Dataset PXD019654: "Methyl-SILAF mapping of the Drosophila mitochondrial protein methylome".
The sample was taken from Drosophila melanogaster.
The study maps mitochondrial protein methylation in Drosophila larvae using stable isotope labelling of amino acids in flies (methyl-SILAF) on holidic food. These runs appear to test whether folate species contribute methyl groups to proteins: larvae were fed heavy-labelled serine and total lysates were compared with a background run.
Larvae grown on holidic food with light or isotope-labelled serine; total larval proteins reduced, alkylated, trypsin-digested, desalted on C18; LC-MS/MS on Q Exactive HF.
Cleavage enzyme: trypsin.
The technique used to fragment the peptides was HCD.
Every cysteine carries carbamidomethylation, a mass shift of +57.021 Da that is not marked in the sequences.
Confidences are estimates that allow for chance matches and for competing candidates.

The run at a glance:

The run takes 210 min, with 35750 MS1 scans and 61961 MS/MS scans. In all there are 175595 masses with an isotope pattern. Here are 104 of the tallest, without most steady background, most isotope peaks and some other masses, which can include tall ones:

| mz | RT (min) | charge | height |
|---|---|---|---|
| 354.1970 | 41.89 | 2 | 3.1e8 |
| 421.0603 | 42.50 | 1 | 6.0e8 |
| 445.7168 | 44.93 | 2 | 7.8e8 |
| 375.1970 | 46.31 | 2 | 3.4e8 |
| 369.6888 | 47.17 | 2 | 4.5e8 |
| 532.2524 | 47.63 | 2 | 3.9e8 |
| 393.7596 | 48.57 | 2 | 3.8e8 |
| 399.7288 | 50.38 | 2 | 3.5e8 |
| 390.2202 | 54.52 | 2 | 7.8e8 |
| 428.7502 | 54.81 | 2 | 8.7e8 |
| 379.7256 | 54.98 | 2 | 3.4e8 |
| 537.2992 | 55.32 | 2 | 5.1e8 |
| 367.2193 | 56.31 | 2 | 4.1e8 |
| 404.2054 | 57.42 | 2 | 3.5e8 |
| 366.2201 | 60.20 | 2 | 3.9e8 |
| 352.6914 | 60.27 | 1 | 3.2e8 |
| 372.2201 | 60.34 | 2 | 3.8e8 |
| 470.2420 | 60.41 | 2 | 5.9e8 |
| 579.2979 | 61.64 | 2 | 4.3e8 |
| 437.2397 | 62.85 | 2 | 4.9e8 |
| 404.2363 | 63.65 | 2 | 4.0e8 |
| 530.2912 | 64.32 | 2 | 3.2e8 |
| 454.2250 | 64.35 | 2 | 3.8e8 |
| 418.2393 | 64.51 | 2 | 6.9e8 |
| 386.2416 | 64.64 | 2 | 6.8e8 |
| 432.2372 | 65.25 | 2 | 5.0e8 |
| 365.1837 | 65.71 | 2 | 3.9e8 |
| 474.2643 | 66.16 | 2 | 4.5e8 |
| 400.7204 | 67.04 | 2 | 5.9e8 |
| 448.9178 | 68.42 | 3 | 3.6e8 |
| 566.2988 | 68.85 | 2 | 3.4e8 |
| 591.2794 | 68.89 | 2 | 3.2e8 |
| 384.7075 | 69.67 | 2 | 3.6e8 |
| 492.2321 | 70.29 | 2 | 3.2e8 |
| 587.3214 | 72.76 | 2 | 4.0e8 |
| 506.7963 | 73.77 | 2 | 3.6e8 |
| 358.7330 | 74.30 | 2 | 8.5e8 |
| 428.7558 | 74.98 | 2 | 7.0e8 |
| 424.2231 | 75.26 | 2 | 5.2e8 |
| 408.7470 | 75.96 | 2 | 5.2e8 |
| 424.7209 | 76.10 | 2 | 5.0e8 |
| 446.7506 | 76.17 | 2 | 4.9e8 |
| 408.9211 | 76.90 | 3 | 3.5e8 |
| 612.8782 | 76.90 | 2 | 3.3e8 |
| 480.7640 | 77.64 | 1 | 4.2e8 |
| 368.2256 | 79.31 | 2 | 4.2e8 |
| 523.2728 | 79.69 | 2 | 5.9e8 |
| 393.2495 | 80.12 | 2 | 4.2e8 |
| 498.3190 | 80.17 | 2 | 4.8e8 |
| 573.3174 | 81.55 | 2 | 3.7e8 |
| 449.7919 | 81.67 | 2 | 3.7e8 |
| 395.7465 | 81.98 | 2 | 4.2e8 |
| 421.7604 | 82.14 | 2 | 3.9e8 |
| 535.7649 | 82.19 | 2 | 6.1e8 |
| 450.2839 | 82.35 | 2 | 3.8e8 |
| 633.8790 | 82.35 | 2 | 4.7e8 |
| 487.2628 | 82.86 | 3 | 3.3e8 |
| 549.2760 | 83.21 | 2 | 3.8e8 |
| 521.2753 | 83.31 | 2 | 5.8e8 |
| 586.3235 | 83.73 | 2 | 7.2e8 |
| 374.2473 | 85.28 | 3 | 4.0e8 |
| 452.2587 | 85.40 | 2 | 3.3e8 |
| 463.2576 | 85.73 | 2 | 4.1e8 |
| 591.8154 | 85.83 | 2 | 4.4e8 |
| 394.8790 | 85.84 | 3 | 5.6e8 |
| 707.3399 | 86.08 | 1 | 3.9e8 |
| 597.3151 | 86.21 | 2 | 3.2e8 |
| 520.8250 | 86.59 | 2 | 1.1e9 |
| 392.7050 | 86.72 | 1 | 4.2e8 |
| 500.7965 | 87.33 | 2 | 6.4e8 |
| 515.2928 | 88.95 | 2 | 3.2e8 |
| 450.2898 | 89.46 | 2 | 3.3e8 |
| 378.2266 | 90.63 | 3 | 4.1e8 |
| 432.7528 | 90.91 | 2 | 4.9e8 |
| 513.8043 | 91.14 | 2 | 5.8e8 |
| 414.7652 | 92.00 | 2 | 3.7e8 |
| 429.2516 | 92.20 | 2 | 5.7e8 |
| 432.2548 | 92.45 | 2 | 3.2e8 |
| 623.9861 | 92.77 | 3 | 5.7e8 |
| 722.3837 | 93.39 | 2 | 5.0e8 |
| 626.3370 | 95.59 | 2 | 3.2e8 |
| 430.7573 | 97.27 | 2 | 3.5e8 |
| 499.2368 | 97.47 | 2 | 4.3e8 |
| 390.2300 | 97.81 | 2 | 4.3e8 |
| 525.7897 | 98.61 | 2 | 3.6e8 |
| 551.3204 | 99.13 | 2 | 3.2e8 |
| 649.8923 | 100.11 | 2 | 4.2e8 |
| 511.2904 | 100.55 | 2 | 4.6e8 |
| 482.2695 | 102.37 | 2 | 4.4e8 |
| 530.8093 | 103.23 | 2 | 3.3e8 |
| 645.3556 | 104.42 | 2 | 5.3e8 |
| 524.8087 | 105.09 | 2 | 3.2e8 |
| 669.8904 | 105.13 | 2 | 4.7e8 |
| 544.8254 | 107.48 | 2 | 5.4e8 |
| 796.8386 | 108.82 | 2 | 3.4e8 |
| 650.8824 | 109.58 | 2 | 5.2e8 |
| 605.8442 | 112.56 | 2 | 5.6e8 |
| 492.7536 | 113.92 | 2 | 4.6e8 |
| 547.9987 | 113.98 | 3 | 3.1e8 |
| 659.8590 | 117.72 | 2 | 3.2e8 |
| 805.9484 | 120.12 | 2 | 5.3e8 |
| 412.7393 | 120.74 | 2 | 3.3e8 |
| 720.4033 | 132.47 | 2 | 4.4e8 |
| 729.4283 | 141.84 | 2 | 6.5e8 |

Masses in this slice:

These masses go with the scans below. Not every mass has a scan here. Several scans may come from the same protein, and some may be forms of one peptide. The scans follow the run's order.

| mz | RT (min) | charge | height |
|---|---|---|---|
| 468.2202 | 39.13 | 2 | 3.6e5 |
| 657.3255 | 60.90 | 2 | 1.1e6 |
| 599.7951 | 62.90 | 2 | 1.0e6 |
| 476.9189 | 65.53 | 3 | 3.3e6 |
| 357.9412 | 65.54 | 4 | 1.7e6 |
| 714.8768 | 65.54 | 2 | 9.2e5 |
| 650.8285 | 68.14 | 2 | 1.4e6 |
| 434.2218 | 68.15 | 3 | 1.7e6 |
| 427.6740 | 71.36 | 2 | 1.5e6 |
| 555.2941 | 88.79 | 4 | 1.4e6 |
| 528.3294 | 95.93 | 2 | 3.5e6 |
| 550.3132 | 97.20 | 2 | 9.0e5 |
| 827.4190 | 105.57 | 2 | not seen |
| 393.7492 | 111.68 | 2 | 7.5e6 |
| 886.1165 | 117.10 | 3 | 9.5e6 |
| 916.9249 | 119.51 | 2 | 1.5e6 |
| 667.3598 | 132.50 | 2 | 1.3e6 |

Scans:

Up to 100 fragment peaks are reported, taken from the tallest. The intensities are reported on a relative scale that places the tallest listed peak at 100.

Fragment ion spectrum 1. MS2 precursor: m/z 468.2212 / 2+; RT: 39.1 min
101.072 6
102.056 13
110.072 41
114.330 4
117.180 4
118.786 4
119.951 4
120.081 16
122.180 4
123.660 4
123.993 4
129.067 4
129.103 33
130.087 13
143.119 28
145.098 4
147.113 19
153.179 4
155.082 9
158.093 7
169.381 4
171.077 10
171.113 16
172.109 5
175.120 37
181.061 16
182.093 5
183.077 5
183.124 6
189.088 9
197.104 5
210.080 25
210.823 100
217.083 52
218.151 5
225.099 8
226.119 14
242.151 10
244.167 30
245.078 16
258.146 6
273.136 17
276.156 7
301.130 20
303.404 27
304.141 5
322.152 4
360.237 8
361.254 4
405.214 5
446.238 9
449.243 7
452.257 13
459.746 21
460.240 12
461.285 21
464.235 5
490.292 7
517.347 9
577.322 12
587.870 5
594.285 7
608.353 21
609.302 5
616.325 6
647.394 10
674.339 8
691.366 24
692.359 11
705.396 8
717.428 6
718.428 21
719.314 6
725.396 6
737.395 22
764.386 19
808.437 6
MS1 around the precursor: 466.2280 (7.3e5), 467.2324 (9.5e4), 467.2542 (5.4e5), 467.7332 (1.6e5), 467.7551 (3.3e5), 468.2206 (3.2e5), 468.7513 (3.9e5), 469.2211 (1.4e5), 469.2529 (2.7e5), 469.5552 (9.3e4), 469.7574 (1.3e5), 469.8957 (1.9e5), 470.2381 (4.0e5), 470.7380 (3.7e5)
Assigned peaks: {"147.11": "y1", "276.16": "y2", "490.29": "y4", "577.32": "y5", "691.37": "y6", "245.08": "b2", "129.10": "y1-H2O", "130.09": "y1-NH3", "258.15": "y2-H2O", "674.34": "y6-NH3", "217.08": "a2", "102.06": "imm E"}
Best candidate: DENSTLEK - 0.98
From: Cdc42 homolog (Cdc42, P40793)

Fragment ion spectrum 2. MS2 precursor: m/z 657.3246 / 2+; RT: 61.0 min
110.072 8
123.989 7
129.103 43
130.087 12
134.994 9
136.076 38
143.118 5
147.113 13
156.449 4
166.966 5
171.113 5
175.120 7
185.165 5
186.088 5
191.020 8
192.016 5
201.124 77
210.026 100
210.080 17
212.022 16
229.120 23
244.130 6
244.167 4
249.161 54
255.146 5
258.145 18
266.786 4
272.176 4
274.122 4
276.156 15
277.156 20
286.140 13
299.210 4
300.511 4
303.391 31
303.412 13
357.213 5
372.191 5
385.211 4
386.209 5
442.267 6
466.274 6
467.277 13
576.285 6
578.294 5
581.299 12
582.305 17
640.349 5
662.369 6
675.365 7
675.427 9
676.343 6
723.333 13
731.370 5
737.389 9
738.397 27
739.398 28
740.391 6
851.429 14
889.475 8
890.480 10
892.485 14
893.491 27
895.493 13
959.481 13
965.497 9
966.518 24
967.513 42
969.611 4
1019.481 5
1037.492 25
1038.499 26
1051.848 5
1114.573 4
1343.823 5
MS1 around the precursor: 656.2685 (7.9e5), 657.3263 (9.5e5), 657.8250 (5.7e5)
Assigned peaks: {"147.11": "y1", "276.16": "y2", "723.33": "y6", "851.43": "y7", "1037.49": "y9", "277.16": "b2", "1038.50": "b9", "129.10": "y1-H2O", "130.09": "y1-NH3", "258.15": "y2-H2O", "1019.48": "y9-H2O", "249.16": "a2", "372.19": "internal ADKG", "136.08": "imm Y"}
Best candidate: YLADKGQFDEK - 0.99
From: FI16621p1 (CG30005-RA, H0RNE2)

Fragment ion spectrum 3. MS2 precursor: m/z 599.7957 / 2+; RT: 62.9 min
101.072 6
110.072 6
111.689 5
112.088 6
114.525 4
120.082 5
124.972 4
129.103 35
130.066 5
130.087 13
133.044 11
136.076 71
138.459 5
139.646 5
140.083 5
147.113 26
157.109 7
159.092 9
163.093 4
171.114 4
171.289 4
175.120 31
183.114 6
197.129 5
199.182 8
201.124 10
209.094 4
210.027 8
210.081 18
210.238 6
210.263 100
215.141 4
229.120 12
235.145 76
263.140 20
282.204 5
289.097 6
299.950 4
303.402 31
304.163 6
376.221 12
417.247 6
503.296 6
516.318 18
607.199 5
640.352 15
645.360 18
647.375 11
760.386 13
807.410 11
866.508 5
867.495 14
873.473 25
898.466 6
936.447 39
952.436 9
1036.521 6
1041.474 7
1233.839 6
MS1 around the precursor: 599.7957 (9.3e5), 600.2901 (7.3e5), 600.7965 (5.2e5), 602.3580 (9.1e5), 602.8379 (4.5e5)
Assigned peaks: {"147.11": "y1", "376.22": "y3", "647.38": "y6", "807.41": "y7", "936.45": "y8", "263.14": "b2", "129.10": "y1-H2O", "130.09": "y1-NH3", "235.15": "a2", "101.07": "imm Q", "133.04": "imm C(cam)", "136.08": "imm Y"}
Best candidate: YVECSALTQK - 0.99
From: Cdc42 homolog (Cdc42, P40793)

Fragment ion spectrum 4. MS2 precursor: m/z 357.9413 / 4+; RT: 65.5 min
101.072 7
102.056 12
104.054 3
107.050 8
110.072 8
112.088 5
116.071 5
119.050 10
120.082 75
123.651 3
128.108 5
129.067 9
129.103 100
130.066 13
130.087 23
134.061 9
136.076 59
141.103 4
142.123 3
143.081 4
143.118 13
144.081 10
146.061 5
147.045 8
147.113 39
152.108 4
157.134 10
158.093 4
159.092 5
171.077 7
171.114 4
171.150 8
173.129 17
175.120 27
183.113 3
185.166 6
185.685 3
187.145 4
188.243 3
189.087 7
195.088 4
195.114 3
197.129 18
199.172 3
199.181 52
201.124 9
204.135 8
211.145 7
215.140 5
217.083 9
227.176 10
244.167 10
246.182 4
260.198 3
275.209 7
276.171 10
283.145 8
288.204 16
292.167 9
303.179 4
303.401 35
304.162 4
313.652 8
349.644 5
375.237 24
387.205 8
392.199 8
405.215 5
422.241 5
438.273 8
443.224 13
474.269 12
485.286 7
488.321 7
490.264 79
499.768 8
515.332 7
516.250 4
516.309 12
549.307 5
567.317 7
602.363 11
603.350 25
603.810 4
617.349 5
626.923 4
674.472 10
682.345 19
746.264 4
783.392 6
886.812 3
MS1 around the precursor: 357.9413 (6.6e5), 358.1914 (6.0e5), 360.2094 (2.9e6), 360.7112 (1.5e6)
Assigned peaks: {"147.11": "y1", "275.21": "y2", "438.27": "y3", "567.32": "y4", "682.35": "y5", "783.39": "y6", "392.20": "y6 2+", "276.17": "b2", "405.22": "b3", "129.10": "y1-H2O", "130.09": "y1-NH3", "549.31": "y4-H2O", "387.21": "b3-H2O", "516.25": "b4-NH3", "101.07": "imm Q", "102.06": "imm E", "120.08": "imm F", "136.08": "imm Y"}
Best candidate: KFEQLTDEYKK - 0.99
From: FI16621p1 (CG30005-RA, H0RNE2)

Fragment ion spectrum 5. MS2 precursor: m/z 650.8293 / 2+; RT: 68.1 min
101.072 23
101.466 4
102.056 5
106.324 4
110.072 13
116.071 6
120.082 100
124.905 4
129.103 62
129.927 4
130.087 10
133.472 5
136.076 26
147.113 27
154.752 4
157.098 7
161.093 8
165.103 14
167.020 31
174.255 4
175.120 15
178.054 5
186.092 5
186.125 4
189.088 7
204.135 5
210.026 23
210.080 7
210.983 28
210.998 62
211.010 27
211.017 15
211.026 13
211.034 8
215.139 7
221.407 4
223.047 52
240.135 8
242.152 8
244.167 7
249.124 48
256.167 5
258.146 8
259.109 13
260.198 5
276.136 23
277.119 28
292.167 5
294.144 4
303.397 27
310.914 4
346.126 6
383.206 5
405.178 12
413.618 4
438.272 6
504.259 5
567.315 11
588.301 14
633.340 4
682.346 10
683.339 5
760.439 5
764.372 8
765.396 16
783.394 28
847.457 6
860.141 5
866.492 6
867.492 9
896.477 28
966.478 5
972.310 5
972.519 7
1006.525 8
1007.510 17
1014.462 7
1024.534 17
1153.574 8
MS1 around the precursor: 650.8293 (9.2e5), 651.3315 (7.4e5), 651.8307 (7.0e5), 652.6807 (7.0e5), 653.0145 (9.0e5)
Compared with scan 4, the neutral mass is about 128.09 Da lighter. Recurring here: scan 4's y1, y3, y4, y5 and y6. Shifted by that mass: that scan's b3 to 277.12 (b2 here).
Assigned peaks: {"147.11": "y1", "438.27": "y3", "567.32": "y4", "682.35": "y5", "783.39": "y6", "896.48": "y7", "1024.53": "y8", "1153.57": "y9", "277.12": "b2", "405.18": "b3", "129.10": "y1-H2O", "130.09": "y1-NH3", "1006.53": "y8-H2O", "1007.51": "y8-NH3", "504.26": "y8-NH3 2+", "259.11": "b2-H2O", "249.12": "a2", "346.13": "internal TDE", "101.07": "imm Q", "102.06": "imm E", "120.08": "imm F", "136.08": "imm Y"}
Best candidate: FEQLTDEYKK - 0.99
From: FI16621p1 (CG30005-RA, H0RNE2)

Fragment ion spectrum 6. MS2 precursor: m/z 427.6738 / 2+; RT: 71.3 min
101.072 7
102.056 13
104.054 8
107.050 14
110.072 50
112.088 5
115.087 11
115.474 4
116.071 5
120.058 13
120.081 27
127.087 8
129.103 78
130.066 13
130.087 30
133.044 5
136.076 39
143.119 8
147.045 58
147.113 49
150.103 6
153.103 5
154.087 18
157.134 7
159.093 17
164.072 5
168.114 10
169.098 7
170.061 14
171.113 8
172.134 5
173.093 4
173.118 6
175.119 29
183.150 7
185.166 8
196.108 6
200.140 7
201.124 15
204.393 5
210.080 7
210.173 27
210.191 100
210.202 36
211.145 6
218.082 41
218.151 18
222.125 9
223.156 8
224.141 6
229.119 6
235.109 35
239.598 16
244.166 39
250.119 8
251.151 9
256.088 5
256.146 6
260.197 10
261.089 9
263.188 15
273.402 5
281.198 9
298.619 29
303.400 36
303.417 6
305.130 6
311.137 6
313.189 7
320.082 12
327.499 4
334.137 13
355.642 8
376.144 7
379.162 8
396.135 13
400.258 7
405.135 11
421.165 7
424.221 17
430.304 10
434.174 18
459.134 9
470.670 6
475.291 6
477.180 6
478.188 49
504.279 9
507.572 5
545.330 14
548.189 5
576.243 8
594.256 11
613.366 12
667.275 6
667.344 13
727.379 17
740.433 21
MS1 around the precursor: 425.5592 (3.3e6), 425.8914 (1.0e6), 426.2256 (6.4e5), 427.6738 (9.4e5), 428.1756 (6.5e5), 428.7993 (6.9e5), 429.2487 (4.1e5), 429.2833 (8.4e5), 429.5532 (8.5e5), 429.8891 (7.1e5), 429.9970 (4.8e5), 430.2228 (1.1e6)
Assigned peaks: -
Best candidate: no reliable match

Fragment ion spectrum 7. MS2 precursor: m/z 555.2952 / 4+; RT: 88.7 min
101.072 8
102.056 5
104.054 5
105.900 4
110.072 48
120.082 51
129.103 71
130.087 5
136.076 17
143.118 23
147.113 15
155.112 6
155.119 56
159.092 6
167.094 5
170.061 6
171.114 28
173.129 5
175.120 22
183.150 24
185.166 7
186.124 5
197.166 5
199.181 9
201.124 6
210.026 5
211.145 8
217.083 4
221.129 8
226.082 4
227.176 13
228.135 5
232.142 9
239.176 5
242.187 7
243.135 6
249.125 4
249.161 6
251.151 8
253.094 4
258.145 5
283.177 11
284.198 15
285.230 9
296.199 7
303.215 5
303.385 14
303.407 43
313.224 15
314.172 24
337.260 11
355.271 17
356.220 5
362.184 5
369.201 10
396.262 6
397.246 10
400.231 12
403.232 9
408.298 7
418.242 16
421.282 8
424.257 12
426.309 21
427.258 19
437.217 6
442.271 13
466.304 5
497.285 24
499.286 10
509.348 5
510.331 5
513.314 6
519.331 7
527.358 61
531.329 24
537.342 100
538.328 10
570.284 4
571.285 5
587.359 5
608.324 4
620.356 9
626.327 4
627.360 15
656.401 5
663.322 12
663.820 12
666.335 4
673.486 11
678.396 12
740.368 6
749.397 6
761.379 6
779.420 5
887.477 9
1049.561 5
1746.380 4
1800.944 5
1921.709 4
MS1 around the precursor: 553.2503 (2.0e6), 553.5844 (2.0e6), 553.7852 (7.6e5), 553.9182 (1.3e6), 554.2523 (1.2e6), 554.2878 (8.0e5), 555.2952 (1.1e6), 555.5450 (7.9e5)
Assigned peaks: {"147.11": "y1", "303.22": "y2", "418.24": "y3", "531.33": "y4", "678.40": "y5", "513.31": "b5", "627.36": "b6", "887.48": "b8", "570.28": "b10 2+", "663.32": "b12 2+", "129.10": "y1-H2O", "130.09": "y1-NH3", "400.23": "y3-H2O", "761.38": "b14-H2O 2+", "258.15": "internal VSA", "102.06": "imm E", "110.07": "imm H", "120.08": "imm F", "136.08": "imm Y", "663.82": "b12 2+ isotope"}
Best candidate: VRVSANPYHDEGLTFIDRK with an M+1 precursor - 0.99
From: FI16621p1 (CG30005-RA, H0RNE2)

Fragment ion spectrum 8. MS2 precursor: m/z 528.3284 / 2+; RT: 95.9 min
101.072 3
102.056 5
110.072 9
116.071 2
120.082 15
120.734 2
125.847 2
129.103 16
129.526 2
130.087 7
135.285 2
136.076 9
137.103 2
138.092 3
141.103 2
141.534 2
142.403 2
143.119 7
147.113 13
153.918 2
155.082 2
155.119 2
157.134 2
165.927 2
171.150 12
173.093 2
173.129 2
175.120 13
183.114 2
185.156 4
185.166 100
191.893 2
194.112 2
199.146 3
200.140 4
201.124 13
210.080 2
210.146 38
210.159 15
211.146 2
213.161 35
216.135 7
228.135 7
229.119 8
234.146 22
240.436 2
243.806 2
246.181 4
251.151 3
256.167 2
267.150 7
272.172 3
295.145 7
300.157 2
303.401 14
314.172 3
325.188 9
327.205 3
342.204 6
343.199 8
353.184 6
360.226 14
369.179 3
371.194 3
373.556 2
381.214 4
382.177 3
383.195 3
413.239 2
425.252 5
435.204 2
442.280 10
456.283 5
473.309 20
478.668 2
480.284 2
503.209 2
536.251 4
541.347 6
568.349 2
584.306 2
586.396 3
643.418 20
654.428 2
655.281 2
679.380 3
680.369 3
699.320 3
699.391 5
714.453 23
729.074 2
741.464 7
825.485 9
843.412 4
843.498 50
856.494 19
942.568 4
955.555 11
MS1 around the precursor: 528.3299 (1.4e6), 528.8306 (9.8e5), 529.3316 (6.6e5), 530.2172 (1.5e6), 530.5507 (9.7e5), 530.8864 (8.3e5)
Assigned peaks: {"147.11": "y1", "246.18": "y2", "360.23": "y3", "473.31": "y4", "586.40": "y5", "643.42": "y6", "714.45": "y7", "843.50": "y8", "942.57": "y9", "213.16": "b2", "342.20": "b3", "413.24": "b4", "129.10": "y1-H2O", "130.09": "y1-NH3", "343.20": "y3-NH3", "456.28": "y4-NH3", "825.49": "y8-H2O", "185.17": "a2", "200.14": "internal LN-CO", "201.12": "internal VE-CO", "228.14": "internal LN", "229.12": "internal VE", "300.16": "internal VEA", "327.21": "internal LNV", "371.19": "internal EAGI", "102.06": "imm E"}
Best candidate: LVEAGILNVK - 0.99
From: L-gulonate 3-dehydrogenase (Had1, Q9VXI1)

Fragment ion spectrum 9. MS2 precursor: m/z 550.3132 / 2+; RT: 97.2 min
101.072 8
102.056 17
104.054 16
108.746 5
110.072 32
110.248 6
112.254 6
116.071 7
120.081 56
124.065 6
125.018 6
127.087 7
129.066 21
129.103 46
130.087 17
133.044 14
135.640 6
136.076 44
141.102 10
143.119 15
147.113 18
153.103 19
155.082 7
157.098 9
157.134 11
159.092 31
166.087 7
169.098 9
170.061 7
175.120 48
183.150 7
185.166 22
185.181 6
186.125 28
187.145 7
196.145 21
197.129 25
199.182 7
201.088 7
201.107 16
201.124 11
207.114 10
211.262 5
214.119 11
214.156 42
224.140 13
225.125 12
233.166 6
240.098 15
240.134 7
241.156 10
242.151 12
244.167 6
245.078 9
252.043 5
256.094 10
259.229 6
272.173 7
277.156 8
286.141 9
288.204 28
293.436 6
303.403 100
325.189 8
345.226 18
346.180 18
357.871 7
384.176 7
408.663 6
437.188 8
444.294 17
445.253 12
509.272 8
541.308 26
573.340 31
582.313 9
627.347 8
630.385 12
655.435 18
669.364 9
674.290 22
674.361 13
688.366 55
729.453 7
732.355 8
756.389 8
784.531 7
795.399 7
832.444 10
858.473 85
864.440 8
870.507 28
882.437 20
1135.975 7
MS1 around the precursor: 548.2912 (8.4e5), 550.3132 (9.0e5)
Assigned peaks: {"175.12": "y1", "288.20": "y2", "345.23": "y3", "444.29": "y4", "573.34": "y5", "688.37": "y6", "858.47": "y8", "242.15": "b2", "224.14": "b2-H2O", "225.13": "b2-NH3", "509.27": "b5-H2O", "795.40": "b8-NH3", "101.07": "a1", "214.16": "a2", "541.31": "parent-H2O 2+", "286.14": "internal GLD", "102.06": "imm E"}
Best candidate: QIGLDEVGLR - 0.99
From: FI20725p1 (CG15293-RA, I7CDY4)

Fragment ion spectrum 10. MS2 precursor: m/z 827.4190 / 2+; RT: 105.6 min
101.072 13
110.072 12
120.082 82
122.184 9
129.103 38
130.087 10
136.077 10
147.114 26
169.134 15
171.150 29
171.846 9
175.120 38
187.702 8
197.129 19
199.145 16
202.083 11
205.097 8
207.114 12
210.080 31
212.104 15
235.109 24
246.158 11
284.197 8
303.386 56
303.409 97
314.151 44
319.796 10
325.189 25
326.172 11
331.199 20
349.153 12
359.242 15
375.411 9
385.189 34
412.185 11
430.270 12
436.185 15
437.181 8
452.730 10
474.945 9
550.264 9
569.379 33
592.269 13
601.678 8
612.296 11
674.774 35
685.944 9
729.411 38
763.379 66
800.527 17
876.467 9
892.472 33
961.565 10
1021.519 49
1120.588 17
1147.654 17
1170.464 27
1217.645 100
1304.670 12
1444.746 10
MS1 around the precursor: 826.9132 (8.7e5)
Assigned peaks: {"175.12": "y1", "359.24": "y3", "569.38": "y5", "729.41": "y6", "892.47": "y7", "1021.52": "y8", "1120.59": "y9", "1217.65": "y10", "1304.67": "y11", "235.11": "b2", "349.15": "b3", "436.19": "b4", "207.11": "a2", "326.17": "internal PVE", "120.08": "imm F", "136.08": "imm Y"}
Best candidate: FSNSPVEYCPIALR with an M+1 precursor - 0.99
From: FI16621p1 (CG30005-RA, H0RNE2)

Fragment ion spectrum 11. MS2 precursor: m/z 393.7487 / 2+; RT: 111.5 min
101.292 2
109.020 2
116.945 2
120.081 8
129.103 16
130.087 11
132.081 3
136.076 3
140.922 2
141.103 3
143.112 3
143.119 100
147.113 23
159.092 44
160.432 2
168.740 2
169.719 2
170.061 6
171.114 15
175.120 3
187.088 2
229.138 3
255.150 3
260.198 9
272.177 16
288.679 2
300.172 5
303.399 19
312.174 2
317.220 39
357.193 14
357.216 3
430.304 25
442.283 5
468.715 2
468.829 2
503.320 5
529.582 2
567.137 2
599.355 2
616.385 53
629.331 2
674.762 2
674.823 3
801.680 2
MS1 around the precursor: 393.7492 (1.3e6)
Assigned peaks: {"147.11": "y1", "260.20": "y2", "317.22": "y3", "430.30": "y4", "616.39": "y5", "171.11": "b2", "357.19": "b3", "129.10": "y1-H2O", "130.09": "y1-NH3", "599.36": "y5-NH3", "143.12": "a2", "272.18": "internal LW-CO", "300.17": "internal LW", "159.09": "imm W"}
Best candidate: GLWIGLK - 0.98
From: FI16621p1 (CG30005-RA, H0RNE2)

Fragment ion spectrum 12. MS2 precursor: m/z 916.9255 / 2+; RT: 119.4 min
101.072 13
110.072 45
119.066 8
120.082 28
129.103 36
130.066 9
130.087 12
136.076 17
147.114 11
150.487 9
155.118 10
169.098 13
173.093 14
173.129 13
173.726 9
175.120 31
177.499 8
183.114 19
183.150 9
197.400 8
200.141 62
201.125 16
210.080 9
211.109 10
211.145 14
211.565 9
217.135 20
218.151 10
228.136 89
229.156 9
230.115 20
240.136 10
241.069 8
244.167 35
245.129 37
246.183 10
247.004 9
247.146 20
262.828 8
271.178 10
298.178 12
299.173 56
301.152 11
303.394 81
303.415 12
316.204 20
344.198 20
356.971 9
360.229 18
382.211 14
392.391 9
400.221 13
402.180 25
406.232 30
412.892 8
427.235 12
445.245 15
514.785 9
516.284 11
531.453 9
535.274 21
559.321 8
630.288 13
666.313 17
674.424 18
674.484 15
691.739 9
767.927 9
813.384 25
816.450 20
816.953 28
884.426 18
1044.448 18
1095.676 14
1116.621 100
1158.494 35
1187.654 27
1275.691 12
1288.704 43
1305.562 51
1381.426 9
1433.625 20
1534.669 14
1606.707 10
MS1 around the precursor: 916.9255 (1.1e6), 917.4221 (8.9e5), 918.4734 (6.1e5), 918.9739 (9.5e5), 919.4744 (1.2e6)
Assigned peaks: {"147.11": "y1", "218.15": "y2", "406.23": "y4", "535.27": "y5", "666.31": "y6", "813.38": "y7", "884.43": "y8", "1044.45": "y9", "1158.49": "y10", "1305.56": "y11", "1433.63": "y12", "1534.67": "y13", "228.14": "b2", "299.17": "b3", "400.22": "b4", "129.10": "y1-H2O", "130.09": "y1-NH3", "201.13": "y2-NH3", "211.11": "b2-NH3", "382.21": "b4-H2O", "200.14": "a2", "271.18": "a3", "301.15": "internal ATQ", "101.07": "imm Q", "120.08": "imm F"}
Best candidate: NLATQFNCAFMETSAK - 0.99
From: Ras-related protein Rap1 (Rap1, P08645)

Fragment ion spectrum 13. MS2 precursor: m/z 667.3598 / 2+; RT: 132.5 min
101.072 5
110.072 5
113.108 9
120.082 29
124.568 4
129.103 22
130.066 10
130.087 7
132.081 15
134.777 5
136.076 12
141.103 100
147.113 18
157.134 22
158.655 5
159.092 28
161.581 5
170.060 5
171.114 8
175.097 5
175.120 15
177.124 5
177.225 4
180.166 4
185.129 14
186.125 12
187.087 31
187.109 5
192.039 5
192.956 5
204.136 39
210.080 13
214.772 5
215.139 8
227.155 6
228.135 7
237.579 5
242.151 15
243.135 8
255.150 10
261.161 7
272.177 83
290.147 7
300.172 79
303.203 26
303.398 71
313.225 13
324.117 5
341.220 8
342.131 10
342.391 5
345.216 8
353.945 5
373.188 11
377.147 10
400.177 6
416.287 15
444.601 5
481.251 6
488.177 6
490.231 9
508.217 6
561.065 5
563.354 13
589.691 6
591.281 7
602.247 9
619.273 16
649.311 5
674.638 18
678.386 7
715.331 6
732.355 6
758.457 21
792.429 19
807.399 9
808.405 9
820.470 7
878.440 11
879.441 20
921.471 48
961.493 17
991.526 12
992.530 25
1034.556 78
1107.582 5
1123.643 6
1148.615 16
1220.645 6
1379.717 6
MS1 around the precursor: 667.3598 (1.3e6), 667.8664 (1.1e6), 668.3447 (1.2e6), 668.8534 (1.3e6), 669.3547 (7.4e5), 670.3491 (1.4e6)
Assigned peaks: {"147.11": "y1", "204.14": "y2", "303.20": "y3", "416.29": "y4", "563.35": "y5", "678.39": "y6", "792.43": "y7", "921.47": "y8", "1034.56": "y9", "1220.65": "y10", "300.17": "b2", "129.10": "y1-H2O", "130.09": "y1-NH3", "186.13": "y2-H2O", "187.11": "y2-NH3", "272.18": "a2", "377.15": "internal NDF", "490.23": "internal NDFL", "120.08": "imm F", "159.09": "imm W"}
Best candidate: LWLENDFLVGK - 0.90
From: FI16621p1 (CG30005-RA, H0RNE2)

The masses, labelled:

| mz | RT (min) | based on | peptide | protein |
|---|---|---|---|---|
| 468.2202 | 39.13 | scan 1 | DENSTLEK | Cdc42 |
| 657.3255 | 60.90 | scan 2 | YLADKGQFDEK | FI16621p1 (H0RNE2) |
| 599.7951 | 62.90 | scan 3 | YVECSALTQK | Cdc42 |
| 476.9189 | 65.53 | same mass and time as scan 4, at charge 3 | KFEQLTDEYKK | FI16621p1 (H0RNE2) |
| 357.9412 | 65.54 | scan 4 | KFEQLTDEYKK | FI16621p1 (H0RNE2) |
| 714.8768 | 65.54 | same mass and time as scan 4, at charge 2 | KFEQLTDEYKK | FI16621p1 (H0RNE2) |
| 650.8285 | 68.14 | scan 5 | FEQLTDEYKK | FI16621p1 (H0RNE2) |
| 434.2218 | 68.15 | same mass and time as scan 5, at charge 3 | FEQLTDEYKK | FI16621p1 (H0RNE2) |
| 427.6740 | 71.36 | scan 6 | not assigned | - |
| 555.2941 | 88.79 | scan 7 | VRVSANPYHDEGLTFIDRK with an M+1 precursor | FI16621p1 (H0RNE2) |
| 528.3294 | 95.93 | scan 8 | LVEAGILNVK | Had1 |
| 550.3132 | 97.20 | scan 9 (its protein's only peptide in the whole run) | QIGLDEVGLR | FI20725p1 (I7CDY4) (rests on one peptide) |
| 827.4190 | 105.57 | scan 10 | FSNSPVEYCPIALR with an M+1 precursor | FI16621p1 (H0RNE2) |
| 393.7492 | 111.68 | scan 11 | GLWIGLK | FI16621p1 (H0RNE2) |
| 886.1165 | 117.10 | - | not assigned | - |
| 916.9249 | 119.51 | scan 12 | NLATQFNCAFMETSAK | Rap1 |
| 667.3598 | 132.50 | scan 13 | LWLENDFLVGK | FI16621p1 (H0RNE2) |

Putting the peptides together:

- Scans 1 and 3: 2 peptides of Cdc42 homolog (Cdc42, P40793). These scans cover residues 121-128 and 154-163 of its 191 residues.
- Scans 2, 4, 5, 7, 10, 11 and 13: 7 peptides of FI16621p1 (CG30005-RA, H0RNE2). These scans cover residues 37-68, 94-104, 172-182 and 220-238 of its 247 residues.